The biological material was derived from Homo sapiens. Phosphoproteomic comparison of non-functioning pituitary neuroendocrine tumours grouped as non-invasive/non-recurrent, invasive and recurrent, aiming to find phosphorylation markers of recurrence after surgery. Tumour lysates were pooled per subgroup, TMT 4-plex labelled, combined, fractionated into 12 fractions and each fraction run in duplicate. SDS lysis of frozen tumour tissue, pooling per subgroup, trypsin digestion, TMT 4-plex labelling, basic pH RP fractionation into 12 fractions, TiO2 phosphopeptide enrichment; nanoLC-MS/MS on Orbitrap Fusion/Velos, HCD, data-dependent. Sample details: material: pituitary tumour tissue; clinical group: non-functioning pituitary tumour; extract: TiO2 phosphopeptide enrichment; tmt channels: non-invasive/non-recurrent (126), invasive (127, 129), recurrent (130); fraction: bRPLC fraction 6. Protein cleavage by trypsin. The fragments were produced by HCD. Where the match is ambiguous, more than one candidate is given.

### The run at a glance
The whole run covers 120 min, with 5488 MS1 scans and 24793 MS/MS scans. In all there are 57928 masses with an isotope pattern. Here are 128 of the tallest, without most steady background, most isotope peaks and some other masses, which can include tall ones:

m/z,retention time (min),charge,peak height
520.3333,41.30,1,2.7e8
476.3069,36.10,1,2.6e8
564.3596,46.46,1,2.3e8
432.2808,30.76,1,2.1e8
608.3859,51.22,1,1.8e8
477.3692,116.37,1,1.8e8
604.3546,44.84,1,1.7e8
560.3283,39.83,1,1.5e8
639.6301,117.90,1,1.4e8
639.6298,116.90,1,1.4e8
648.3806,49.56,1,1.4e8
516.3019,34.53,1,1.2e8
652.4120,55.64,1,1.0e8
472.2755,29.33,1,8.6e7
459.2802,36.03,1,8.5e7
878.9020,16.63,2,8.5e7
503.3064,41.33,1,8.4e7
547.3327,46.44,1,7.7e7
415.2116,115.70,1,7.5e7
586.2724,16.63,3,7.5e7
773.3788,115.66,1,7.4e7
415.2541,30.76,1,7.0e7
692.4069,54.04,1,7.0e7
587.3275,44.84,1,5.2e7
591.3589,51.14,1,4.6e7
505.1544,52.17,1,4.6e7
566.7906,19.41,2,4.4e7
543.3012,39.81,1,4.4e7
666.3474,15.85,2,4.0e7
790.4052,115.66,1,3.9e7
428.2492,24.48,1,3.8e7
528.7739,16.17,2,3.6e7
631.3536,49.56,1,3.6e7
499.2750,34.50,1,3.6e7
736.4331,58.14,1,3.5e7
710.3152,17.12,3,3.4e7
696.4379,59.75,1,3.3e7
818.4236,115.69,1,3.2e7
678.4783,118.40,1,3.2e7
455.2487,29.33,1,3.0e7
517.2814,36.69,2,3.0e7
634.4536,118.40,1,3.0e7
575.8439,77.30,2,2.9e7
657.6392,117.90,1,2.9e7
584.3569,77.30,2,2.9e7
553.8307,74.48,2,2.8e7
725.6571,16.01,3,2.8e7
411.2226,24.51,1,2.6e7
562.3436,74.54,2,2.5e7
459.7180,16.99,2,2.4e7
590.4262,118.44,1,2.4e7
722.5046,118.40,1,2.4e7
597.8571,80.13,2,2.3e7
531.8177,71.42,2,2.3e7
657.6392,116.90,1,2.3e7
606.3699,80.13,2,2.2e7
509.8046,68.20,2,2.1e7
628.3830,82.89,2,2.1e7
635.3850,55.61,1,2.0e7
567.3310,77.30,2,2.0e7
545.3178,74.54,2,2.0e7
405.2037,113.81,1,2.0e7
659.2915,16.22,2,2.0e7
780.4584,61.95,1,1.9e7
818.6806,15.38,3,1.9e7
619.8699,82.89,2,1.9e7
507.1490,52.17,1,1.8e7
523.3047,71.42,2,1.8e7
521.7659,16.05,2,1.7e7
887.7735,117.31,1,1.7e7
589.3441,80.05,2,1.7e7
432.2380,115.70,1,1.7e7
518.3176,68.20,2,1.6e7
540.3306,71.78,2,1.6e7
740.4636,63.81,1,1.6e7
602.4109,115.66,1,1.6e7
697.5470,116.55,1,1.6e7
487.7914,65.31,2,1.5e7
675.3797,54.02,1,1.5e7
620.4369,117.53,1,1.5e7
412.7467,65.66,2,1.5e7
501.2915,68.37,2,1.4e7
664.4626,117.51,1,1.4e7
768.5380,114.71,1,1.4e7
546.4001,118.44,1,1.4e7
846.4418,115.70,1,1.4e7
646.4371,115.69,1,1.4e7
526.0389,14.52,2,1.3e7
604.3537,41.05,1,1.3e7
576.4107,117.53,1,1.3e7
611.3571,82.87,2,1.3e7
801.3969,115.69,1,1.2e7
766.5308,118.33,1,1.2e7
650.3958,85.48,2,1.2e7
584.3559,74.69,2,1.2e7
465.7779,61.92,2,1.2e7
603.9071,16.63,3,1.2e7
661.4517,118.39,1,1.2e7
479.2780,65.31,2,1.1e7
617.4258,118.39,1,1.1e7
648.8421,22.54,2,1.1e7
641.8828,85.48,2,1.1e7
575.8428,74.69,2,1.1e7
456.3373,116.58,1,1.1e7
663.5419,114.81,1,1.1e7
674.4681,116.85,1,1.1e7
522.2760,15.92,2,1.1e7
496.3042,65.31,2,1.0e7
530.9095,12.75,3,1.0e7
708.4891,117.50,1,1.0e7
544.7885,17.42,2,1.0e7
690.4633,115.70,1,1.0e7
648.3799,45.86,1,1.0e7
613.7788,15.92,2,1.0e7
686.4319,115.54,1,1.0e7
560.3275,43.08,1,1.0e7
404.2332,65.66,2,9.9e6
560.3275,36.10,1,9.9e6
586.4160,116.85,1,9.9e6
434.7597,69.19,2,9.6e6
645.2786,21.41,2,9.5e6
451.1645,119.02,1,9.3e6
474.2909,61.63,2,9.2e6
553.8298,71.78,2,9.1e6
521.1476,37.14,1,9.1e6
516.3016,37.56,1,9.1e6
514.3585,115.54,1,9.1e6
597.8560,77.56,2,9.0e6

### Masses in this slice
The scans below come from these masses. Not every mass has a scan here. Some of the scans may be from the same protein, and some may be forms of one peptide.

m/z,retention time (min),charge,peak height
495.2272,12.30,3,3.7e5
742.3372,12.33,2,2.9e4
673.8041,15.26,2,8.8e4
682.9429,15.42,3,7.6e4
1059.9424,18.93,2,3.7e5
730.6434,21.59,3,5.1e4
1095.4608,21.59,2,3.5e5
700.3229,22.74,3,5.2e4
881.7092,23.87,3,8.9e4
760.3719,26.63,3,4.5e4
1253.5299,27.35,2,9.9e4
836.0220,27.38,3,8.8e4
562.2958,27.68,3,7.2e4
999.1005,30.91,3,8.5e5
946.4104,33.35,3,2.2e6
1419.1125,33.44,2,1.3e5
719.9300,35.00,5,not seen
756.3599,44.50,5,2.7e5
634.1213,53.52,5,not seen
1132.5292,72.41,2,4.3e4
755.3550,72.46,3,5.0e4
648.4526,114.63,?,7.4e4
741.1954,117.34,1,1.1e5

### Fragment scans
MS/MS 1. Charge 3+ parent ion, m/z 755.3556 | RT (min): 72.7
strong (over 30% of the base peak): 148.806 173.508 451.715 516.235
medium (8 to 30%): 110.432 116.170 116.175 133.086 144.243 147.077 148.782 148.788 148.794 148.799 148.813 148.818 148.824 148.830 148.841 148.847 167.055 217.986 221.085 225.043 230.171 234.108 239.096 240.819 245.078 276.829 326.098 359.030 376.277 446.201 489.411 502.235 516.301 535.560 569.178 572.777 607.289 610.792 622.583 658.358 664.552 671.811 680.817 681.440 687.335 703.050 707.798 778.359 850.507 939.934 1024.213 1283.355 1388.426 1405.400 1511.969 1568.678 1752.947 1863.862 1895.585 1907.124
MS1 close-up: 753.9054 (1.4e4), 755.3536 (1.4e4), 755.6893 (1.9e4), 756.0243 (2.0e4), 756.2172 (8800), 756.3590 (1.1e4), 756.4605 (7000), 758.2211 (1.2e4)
Peptide candidates:
- (tmt)-HSGFEDELSEVLENQSSQ	good, 85%
- other	speculative, 15%
Fragment ions:
147.077  y_1
234.108  y_2
658.358  b_4
451.715  b_6++
516.235  b_7++
572.777  b_8++
680.817  b_10++
607.289  b_9-H2O++
671.811  b_10-H2O++
230.171  cleaved tag

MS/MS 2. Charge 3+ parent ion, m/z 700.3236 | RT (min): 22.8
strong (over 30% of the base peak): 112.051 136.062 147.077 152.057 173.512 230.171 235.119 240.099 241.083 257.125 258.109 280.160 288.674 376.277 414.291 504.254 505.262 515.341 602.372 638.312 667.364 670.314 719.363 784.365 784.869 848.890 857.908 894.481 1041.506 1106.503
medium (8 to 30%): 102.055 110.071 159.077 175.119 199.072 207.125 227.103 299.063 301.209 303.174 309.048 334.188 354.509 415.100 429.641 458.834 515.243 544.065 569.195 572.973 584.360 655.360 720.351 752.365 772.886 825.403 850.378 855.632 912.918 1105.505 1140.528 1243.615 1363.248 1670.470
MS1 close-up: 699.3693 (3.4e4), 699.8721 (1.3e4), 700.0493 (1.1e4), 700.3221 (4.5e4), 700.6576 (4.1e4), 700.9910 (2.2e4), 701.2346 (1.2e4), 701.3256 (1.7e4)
Peptide candidates:
- (tmt)-M(ox)QVDQEEPHVEEQQQ	firm, 99%
Fragment ions:
147.077  y_1
505.262  b_2
719.363  b_4
1105.505  b_7
670.314  b_9++
784.365  b_11++
848.890  b_12++
912.918  b_13++
257.125  y_2-H2O
258.109  y_2-NH3
655.360  b_4-CH4SO
1041.506  b_7-CH4SO
334.188  int(PHV)
102.055  imm E
110.071  imm H
230.171  cleaved tag
784.869  b_11++ isotope
1106.503  b_7 isotope

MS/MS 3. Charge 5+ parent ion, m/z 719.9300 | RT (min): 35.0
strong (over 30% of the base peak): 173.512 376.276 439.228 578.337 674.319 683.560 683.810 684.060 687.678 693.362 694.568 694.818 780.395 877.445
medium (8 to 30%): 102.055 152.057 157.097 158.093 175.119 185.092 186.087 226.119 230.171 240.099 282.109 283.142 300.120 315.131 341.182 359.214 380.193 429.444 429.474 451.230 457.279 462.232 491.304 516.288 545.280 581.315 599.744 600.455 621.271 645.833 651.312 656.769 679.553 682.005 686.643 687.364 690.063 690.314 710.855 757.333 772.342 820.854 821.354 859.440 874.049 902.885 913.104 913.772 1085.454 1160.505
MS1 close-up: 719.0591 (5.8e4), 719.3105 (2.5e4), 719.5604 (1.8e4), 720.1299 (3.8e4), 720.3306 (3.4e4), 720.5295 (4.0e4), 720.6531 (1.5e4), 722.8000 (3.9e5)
Peptide candidates:
- NAEQNGPVDGQGDNPGPQAAEQGTDTAVPSDSDK(tmt)	tentative, 60%
- other	tentative, 40%
Fragment ions:
376.276  y_1
491.304  y_2
578.337  y_3
693.362  y_4
780.395  y_5
877.445  y_6
439.228  y_6++
186.087  b_2
315.131  b_3
859.440  y_6-H2O
158.093  a_2
282.109  int(PSD-H2O)
283.142  int(GPQ)
300.120  int(PSD)
380.193  int(PGPQ)
451.230  int(PGPQA)
102.055  imm E
230.171  cleaved tag

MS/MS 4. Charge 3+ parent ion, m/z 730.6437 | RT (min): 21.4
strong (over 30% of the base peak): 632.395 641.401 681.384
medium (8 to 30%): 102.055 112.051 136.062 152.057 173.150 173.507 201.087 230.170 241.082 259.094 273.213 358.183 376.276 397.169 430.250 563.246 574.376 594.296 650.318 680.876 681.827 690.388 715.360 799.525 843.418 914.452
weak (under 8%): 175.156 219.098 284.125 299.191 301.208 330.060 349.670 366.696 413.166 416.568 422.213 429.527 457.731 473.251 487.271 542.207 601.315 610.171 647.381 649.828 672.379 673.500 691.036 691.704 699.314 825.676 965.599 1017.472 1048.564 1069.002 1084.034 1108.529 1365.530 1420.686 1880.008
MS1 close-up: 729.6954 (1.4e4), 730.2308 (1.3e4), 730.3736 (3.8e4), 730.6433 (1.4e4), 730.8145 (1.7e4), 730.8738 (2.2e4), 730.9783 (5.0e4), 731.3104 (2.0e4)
Peptide candidates:
- (tmt)-AEGNNQAPGEEEEEEEEA	good, 90%
Fragment ions:
219.098  y_2
301.208  b_1
430.250  b_2
487.271  b_3
601.315  b_4
715.360  b_5
843.418  b_6
914.452  b_7
201.087  y_2-H2O
273.213  a_1
102.055  imm E
230.170  cleaved tag

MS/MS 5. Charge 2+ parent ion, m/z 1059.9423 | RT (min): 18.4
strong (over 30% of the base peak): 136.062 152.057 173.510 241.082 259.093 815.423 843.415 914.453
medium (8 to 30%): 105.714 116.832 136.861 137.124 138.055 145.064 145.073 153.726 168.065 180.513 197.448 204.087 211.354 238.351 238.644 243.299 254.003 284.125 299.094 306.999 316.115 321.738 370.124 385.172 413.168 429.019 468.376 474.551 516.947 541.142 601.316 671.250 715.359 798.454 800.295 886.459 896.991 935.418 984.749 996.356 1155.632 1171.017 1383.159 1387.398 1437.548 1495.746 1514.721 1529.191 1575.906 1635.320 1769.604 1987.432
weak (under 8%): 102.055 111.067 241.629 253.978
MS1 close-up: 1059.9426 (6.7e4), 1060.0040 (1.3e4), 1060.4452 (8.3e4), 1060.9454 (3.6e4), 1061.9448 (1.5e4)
Relative to scan 4, the neutral mass is about 71.04 Da lighter. Shared peaks include scan 4's b_4, b_5, b_6 and b_7.
Peptide candidates:
- (tmt)-AEGNNQAPGEEEEEEEE	tentative, 55%
- other	tentative, 45%
Fragment ions:
601.316  b_4
715.359  b_5
843.415  b_6
914.453  b_7
259.093  y_2-H2O
815.423  a_6
886.459  a_7
284.125  int(PGE)
316.115  int(GEE)
413.168  int(PGEE)
671.250  int(PGEEEE)
102.055  imm E

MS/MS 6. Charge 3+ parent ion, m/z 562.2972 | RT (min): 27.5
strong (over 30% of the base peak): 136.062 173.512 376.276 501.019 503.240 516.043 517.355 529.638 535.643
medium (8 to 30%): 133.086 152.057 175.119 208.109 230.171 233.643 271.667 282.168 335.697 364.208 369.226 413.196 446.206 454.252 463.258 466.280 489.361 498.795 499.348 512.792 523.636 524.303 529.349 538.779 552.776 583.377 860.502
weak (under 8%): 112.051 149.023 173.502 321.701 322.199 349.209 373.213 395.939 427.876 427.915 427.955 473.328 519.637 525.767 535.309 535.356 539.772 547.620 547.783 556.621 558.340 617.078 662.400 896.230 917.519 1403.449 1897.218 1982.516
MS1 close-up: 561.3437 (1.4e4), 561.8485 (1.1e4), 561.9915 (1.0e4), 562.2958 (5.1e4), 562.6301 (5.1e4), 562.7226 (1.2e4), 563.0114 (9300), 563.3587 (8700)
Peptide candidates:
- (tmt)-RSS(ph)QGPTVPPPPR	fair, 65%
- (tmt)-RS(ph)SQGPTVPPPPR	speculative, 30%
The fragments leave the site open.
Fragment ions under the best match:
175.119  y_1
369.226  y_3
466.280  y_4
233.643  y_4++
282.168  y_5++
662.400  y_6
860.502  y_8
917.519  y_9
413.196  b_5++
271.667  b_3-H3PO4++
335.697  b_4-H3PO4++
364.208  b_5-H3PO4++
463.258  b_7-H3PO4++
503.240  b_7-H2O++
512.792  b_8-H3PO4++
552.776  b_8-H2O++
529.638  p-H3PO4+++
556.621  p-NH3+++
230.171  cleaved tag

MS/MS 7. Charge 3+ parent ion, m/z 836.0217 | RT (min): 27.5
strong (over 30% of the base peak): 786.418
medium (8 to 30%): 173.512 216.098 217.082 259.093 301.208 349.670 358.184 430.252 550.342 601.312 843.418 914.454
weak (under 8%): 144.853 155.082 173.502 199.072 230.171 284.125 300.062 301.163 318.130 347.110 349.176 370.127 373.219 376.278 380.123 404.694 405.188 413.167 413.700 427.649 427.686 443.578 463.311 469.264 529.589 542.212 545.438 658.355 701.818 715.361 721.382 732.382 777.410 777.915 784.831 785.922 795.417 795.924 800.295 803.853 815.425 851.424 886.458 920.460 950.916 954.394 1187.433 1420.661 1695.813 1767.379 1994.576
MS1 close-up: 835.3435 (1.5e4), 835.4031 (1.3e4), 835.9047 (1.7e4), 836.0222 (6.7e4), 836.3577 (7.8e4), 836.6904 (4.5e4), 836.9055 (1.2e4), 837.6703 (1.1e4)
Against scan 4, the neutral mass is about 316.13 Da heavier. The peaks in common include that scan's b_1, b_2, b_4, b_5, b_6 and b_7.
Peptide candidates:
- (tmt)-AEGNNQAPGEEEEEEEEATNT	good, 90%
Fragment ions:
301.208  b_1
430.252  b_2
601.312  b_4
715.361  b_5
843.418  b_6
914.454  b_7
216.098  y_2-H2O
217.082  y_2-NH3
318.130  y_3-NH3
469.264  b_3-H2O
815.425  a_6
886.458  a_7
230.171  cleaved tag

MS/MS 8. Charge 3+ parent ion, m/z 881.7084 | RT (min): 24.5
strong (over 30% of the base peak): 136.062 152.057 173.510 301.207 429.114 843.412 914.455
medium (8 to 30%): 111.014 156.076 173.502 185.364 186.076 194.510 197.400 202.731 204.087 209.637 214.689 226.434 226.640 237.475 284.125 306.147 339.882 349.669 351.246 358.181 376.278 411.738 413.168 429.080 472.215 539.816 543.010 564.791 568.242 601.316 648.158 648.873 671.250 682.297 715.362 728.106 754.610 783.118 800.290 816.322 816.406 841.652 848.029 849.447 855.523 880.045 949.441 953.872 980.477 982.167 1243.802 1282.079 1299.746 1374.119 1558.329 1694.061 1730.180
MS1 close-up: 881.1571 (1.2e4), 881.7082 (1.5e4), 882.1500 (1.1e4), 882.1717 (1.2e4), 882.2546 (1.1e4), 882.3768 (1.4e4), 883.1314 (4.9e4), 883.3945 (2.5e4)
Compared with scan 7, this peptide measures about 137.06 Da heavier. The peaks in common include scan 7's b_1, b_4, b_5, b_6 and b_7.
Peptide candidates:
- (tmt)-AEGNNQAPGEEEEEEEEATNTH	good, 90%
Fragment ions:
156.076  y_1
472.215  y_4
301.207  b_1
601.316  b_4
715.362  b_5
843.412  b_6
914.455  b_7

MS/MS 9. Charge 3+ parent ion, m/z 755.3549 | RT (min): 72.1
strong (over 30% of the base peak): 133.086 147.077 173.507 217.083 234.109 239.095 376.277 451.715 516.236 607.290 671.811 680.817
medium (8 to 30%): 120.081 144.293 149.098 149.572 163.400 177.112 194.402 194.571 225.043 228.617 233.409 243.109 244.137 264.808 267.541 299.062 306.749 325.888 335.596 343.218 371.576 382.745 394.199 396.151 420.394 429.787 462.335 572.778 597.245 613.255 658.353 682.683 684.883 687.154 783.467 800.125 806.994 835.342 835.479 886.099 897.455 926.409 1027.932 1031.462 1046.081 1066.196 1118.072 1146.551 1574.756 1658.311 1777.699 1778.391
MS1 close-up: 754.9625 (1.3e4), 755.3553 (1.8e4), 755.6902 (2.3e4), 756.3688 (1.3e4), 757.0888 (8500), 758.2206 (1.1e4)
The same precursor as scan 1. Recurring here: scan 1's b_4, b_6++, b_7++, b_8++, b_10++, y_1 and y_2.
Peptide candidates:
- (tmt)-HSGFEDELSEVLENQSSQ	good, 90%
Fragment ions:
147.077  y_1
234.109  y_2
658.353  b_4
394.199  b_5++
451.715  b_6++
1031.462  b_7
516.236  b_7++
572.778  b_8++
680.817  b_10++
217.083  y_2-NH3
607.290  b_9-H2O++
671.811  b_10-H2O++
120.081  imm F

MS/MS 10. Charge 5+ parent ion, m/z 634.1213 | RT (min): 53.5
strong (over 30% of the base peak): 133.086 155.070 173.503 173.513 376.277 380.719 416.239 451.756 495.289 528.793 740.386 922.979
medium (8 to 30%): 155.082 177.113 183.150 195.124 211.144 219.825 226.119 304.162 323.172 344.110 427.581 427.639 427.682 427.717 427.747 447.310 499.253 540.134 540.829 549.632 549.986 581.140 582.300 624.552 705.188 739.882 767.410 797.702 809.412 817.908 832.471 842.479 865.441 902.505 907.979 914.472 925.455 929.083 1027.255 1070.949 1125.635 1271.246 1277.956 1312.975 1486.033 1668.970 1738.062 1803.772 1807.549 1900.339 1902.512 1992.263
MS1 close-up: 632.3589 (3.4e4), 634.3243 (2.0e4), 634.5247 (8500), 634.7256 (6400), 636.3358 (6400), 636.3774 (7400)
Peptide candidates:
- (tmt)-GHAPPAAAPGPAPLSS(ph)PVREPPQLEEER	fair, 75%
- (tmt)-GHAPPAAAPGPAPLS(ph)SPVREPPQLEEER	speculative, 15%
The fragments leave the site open.
Fragment ions under the best match:
304.162  y_2
499.253  y_8++
739.882  y_12++
495.289  b_3
380.719  b_6++
416.239  b_7++
902.505  b_8
451.756  b_8++
528.793  b_10++
817.908  y_14-H3PO4++
922.979  y_16-H3PO4++
226.119  int(APG)
323.172  int(PPQ)
740.386  y_12++ isotope

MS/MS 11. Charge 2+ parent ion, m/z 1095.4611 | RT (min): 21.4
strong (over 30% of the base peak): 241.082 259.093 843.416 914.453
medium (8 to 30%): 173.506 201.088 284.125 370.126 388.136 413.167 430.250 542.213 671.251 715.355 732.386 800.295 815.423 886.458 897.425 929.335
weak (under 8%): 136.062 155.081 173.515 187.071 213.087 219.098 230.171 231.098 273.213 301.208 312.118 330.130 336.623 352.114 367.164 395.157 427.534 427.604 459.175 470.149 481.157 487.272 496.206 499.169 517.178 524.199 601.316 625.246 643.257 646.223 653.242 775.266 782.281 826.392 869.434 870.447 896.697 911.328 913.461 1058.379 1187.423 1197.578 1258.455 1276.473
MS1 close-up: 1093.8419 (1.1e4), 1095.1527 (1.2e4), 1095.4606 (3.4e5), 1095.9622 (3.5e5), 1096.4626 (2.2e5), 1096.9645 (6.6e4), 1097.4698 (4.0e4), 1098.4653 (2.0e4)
Same neutral mass as scan 4, in a different charge state and at about the same time. The peaks in common include that scan's b_1, b_2, b_3, b_4, b_5, b_6, b_7 and y_2.
Peptide candidates:
- (tmt)-AEGNNQAPGEEEEEEEEA	firm, 99%
Fragment ions:
219.098  y_2
1276.473  y_11
301.208  b_1
430.250  b_2
487.272  b_3
601.316  b_4
715.355  b_5
843.416  b_6
914.453  b_7
1197.578  b_10
201.088  y_2-H2O
330.130  y_3-H2O
459.175  y_4-H2O
1258.455  y_11-H2O
826.392  b_6-NH3
897.425  b_7-NH3
273.213  a_1
815.423  a_6
886.458  a_7
155.081  int(PG)
187.071  int(EG)
231.098  int(EE-CO)
241.082  int(EE-H2O)
259.093  int(EE)
284.125  int(PGE)
370.126  int(EEE-H2O)
388.136  int(EEE)
413.167  int(PGEE)
517.178  int(EEEE)
542.213  int(PGEEE)
671.251  int(PGEEEE)
230.171  cleaved tag

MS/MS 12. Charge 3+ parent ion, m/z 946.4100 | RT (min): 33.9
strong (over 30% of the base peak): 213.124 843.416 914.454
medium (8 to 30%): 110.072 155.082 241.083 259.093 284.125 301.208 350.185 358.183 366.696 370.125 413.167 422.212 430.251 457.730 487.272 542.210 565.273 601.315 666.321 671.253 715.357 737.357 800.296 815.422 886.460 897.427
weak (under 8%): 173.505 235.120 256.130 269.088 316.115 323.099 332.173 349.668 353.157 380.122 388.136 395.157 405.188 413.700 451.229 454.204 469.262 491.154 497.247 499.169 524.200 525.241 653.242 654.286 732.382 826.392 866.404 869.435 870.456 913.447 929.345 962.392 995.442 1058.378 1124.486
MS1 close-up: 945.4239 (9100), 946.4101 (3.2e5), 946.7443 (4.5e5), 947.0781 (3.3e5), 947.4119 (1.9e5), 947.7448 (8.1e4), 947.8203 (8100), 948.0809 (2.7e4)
Relative to scan 8, the neutral mass is about 194.10 Da heavier. The peaks in common include scan 8's b_1, b_4, b_5, b_6 and b_7. Shifted by that mass: scan 8's y_1 to 350.185 (y_3 here), y_4 to 666.321 (y_6 here).
Peptide candidates:
- (tmt)-AEGNNQAPGEEEEEEEEATNTHPP	firm, 99%
Fragment ions:
213.124  y_2
350.185  y_3
451.229  y_4
565.273  y_5
666.321  y_6
737.357  y_7
866.404  y_8
995.442  y_9
1124.486  y_10
962.392  y_17++
301.208  b_1
430.251  b_2
487.272  b_3
601.315  b_4
715.357  b_5
843.416  b_6
914.454  b_7
332.173  y_3-H2O
469.262  b_3-H2O
826.392  b_6-NH3
897.427  b_7-NH3
815.422  a_6
886.460  a_7
155.082  int(PG)
235.120  int(HP)
241.083  int(EE-H2O)
259.093  int(EE)
284.125  int(PGE)
316.115  int(GEE)
353.157  int(NTH)
370.125  int(EEE-H2O)
388.136  int(EEE)
413.167  int(PGEE)
454.204  int(TNTH)
542.210  int(PGEEE)
671.253  int(PGEEEE)
110.072  imm H

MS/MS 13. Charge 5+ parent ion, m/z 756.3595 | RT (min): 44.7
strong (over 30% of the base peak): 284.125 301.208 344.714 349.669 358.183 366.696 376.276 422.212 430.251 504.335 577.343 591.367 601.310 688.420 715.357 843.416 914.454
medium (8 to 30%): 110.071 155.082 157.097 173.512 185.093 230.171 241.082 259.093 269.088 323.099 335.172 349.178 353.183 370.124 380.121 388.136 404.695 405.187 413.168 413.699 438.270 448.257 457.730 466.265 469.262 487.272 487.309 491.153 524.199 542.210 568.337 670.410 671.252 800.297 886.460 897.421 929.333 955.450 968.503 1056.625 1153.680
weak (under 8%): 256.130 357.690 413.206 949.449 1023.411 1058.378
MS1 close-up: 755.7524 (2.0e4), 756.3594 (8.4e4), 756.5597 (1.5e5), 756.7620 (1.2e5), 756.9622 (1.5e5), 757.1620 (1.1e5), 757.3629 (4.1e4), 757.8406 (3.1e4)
Compared with scan 12, the neutral mass is about 940.55 Da heavier. Shared peaks include scan 12's b_1, b_2, b_3, b_4, b_5, b_6 and b_7. Shifted by that mass: scan 12's y_2 to 1153.680 (y_9 here).
Peptide candidates:
- (tmt)-AEGNNQAPGEEEEEEEEATNTHPPASLPSQK(tmt)	good, 90%
Fragment ions:
376.276  y_1
504.335  y_2
591.367  y_3
688.420  y_4
344.714  y_4++
1056.625  y_8
1153.680  y_9
577.343  y_9++
968.503  y_16++
955.450  y_24+++
301.208  b_1
430.251  b_2
487.272  b_3
601.310  b_4
715.357  b_5
843.416  b_6
914.454  b_7
487.309  y_2-NH3
670.410  y_4-H2O
568.337  y_9-H2O++
469.262  b_3-H2O
897.421  b_7-NH3
886.460  a_7
155.082  int(PG)
157.097  int(PS-CO)
185.093  int(PS)
241.082  int(EE-H2O)
256.130  int(PAS)
259.093  int(EE)
284.125  int(PGE)
353.183  int(PPAS)
370.124  int(EEE-H2O)
388.136  int(EEE)
413.168  int(PGEE)
466.265  int(PPASL)
542.210  int(PGEEE)
671.252  int(PGEEEE)
110.071  imm H
230.171  cleaved tag

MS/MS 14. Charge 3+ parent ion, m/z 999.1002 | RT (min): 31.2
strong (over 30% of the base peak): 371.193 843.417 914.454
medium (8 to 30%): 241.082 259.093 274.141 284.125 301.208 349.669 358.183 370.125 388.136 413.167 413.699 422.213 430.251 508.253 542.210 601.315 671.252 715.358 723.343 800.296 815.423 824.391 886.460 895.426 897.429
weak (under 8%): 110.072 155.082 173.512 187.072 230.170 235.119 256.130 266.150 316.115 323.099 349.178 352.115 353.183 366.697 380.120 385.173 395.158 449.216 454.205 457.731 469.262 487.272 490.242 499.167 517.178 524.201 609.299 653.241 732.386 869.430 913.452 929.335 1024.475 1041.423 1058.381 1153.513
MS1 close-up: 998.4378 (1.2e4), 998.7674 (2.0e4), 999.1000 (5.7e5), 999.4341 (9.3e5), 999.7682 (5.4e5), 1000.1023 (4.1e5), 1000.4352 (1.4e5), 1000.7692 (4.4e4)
Compared with scan 12, the neutral mass is about 158.07 Da heavier. The peaks in common include scan 12's b_1, b_2, b_3, b_4, b_5, b_6 and b_7. Shifted by that mass: that scan's y_2 to 371.193 (y_4 here), y_3 to 508.253 (y_5 here), y_4 to 609.299 (y_6 here), y_5 to 723.343 (y_7 here), y_6 to 824.391 (y_8 here).
Peptide candidates:
- (tmt)-AEGNNQAPGEEEEEEEEATNTHPPAS	firm, 99%
Fragment ions:
274.141  y_3
371.193  y_4
508.253  y_5
609.299  y_6
723.343  y_7
824.391  y_8
895.426  y_9
1024.475  y_10
1153.513  y_11
1041.423  y_19++
301.208  b_1
430.251  b_2
487.272  b_3
601.315  b_4
715.358  b_5
843.417  b_6
914.454  b_7
256.130  y_3-H2O
353.183  y_4-H2O
490.242  y_5-H2O
469.262  b_3-H2O
897.429  b_7-NH3
815.423  a_6
886.460  a_7
155.082  int(PG)
187.072  int(EG)
235.119  int(HP)
241.082  int(EE-H2O)
259.093  int(EE)
266.150  int(PPA)
284.125  int(PGE)
316.115  int(GEE)
370.125  int(EEE-H2O)
388.136  int(EEE)
413.167  int(PGEE)
454.205  int(TNTH)
517.178  int(EEEE)
542.210  int(PGEEE)
671.252  int(PGEEEE)
110.072  imm H
230.170  cleaved tag

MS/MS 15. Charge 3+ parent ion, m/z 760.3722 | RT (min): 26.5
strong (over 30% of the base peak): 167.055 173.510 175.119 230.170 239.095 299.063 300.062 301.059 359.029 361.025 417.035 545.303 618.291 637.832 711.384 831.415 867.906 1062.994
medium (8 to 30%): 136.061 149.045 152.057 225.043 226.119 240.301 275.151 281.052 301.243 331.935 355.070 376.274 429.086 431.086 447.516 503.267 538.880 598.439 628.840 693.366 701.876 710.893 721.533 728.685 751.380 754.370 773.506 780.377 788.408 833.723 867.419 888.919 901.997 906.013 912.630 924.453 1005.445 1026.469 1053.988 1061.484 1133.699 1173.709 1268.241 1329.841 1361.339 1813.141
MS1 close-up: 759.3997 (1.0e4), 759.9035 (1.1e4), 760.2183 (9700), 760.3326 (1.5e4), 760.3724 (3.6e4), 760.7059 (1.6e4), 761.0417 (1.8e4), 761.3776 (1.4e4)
Peptide candidates:
- (tmt)-GTDDSPK(tmt)DSQ(deam)EDLQER	fair, 70%
- other	speculative, 30%
Fragment ions:
175.119  y_1
545.303  y_4
1005.445  y_8
831.415  y_12++
888.919  y_13++
503.267  b_3
618.291  b_4
637.832  b_8++
867.906  b_12++
924.453  b_13++
628.840  b_8-H2O++
754.370  p-H2O+++
230.170  cleaved tag

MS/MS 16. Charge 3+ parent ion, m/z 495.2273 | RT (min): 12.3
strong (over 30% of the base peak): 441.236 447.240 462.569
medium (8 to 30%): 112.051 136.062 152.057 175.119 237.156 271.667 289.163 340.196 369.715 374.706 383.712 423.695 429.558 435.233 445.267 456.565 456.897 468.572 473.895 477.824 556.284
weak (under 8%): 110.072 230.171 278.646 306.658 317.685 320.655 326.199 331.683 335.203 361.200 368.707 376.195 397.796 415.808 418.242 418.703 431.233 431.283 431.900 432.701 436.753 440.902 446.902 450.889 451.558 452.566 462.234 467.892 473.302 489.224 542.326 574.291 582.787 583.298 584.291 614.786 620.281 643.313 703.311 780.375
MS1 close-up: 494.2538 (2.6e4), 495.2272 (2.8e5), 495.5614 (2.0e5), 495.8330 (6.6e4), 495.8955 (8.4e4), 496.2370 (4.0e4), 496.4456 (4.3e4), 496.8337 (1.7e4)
Peptide candidates:
- (tmt)-SRS(ph)HSPM(ox)SNR	good, 95%
Fragment ions:
175.119  y_1
289.163  y_2
376.195  y_3
620.281  y_5
473.302  b_2
237.156  b_2++
320.655  b_3++
432.701  b_5++
556.284  y_5-CH4SO
643.313  y_6-CH4SO
780.375  y_7-CH4SO
542.326  b_3-H3PO4
271.667  b_3-H3PO4++
340.196  b_4-H3PO4++
383.712  b_5-H3PO4++
423.695  b_5-H2O++
462.569  p-H3PO4+++
473.895  p-CH4SO+++
489.224  p-H2O+++
110.072  imm H
230.171  cleaved tag

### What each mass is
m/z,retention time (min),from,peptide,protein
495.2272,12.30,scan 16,(tmt)-SRS(ph)HSPM(ox)SNR,TRA2A
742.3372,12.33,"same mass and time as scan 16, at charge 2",(tmt)-SRS(ph)HSPM(ox)SNR,TRA2A
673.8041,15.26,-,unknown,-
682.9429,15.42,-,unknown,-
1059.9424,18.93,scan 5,(tmt)-AEGNNQAPGEEEEEEEE (uncertain),"CHGA, if the peptide is right"
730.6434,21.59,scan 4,(tmt)-AEGNNQAPGEEEEEEEEA,CHGA
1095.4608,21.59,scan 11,(tmt)-AEGNNQAPGEEEEEEEEA,CHGA
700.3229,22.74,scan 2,(tmt)-M(ox)QVDQEEPHVEEQQQ,HSPA4
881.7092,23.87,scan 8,(tmt)-AEGNNQAPGEEEEEEEEATNTH,CHGA
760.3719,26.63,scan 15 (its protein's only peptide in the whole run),(tmt)-GTDDSPK(tmt)DSQ(deam)EDLQER (uncertain),"TCEAL3 (or a close relative), if the peptide is right (rests on one peptide)"
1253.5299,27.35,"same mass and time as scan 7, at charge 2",(tmt)-AEGNNQAPGEEEEEEEEATNT,CHGA
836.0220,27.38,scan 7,(tmt)-AEGNNQAPGEEEEEEEEATNT,CHGA
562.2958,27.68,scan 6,(tmt)-RSS(ph)QGPTVPPPPR (site uncertain),TMEM163
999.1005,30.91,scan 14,(tmt)-AEGNNQAPGEEEEEEEEATNTHPPAS,CHGA
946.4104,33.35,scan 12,(tmt)-AEGNNQAPGEEEEEEEEATNTHPP,CHGA
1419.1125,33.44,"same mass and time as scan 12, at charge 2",(tmt)-AEGNNQAPGEEEEEEEEATNTHPP,CHGA
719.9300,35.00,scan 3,NAEQNGPVDGQGDNPGPQAAEQGTDTAVPSDSDK(tmt) (uncertain),"HSPA4, if the peptide is right"
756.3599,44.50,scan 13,(tmt)-AEGNNQAPGEEEEEEEEATNTHPPASLPSQK(tmt),CHGA
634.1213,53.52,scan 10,(tmt)-GHAPPAAAPGPAPLSS(ph)PVREPPQLEEER (site uncertain),TMEM163
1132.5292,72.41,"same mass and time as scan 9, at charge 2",(tmt)-HSGFEDELSEVLENQSSQ,CHGA
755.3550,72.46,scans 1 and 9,(tmt)-HSGFEDELSEVLENQSSQ,CHGA
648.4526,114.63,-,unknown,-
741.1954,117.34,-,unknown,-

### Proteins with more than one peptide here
- Scans 1, 4, 7, 8, 9, 11, 12, 13 and 14: 7 peptides of Chromogranin-A (CHGA, P10645). These scans cover residues 97-114 and 163-193 of its 457 residues. Scan 5 may belong here too.
- Scans 6 and 10: 2 peptides of Transmembrane protein 163 (TMEM163, Q8TC26). These scans cover residues 10-50 of its 289 residues.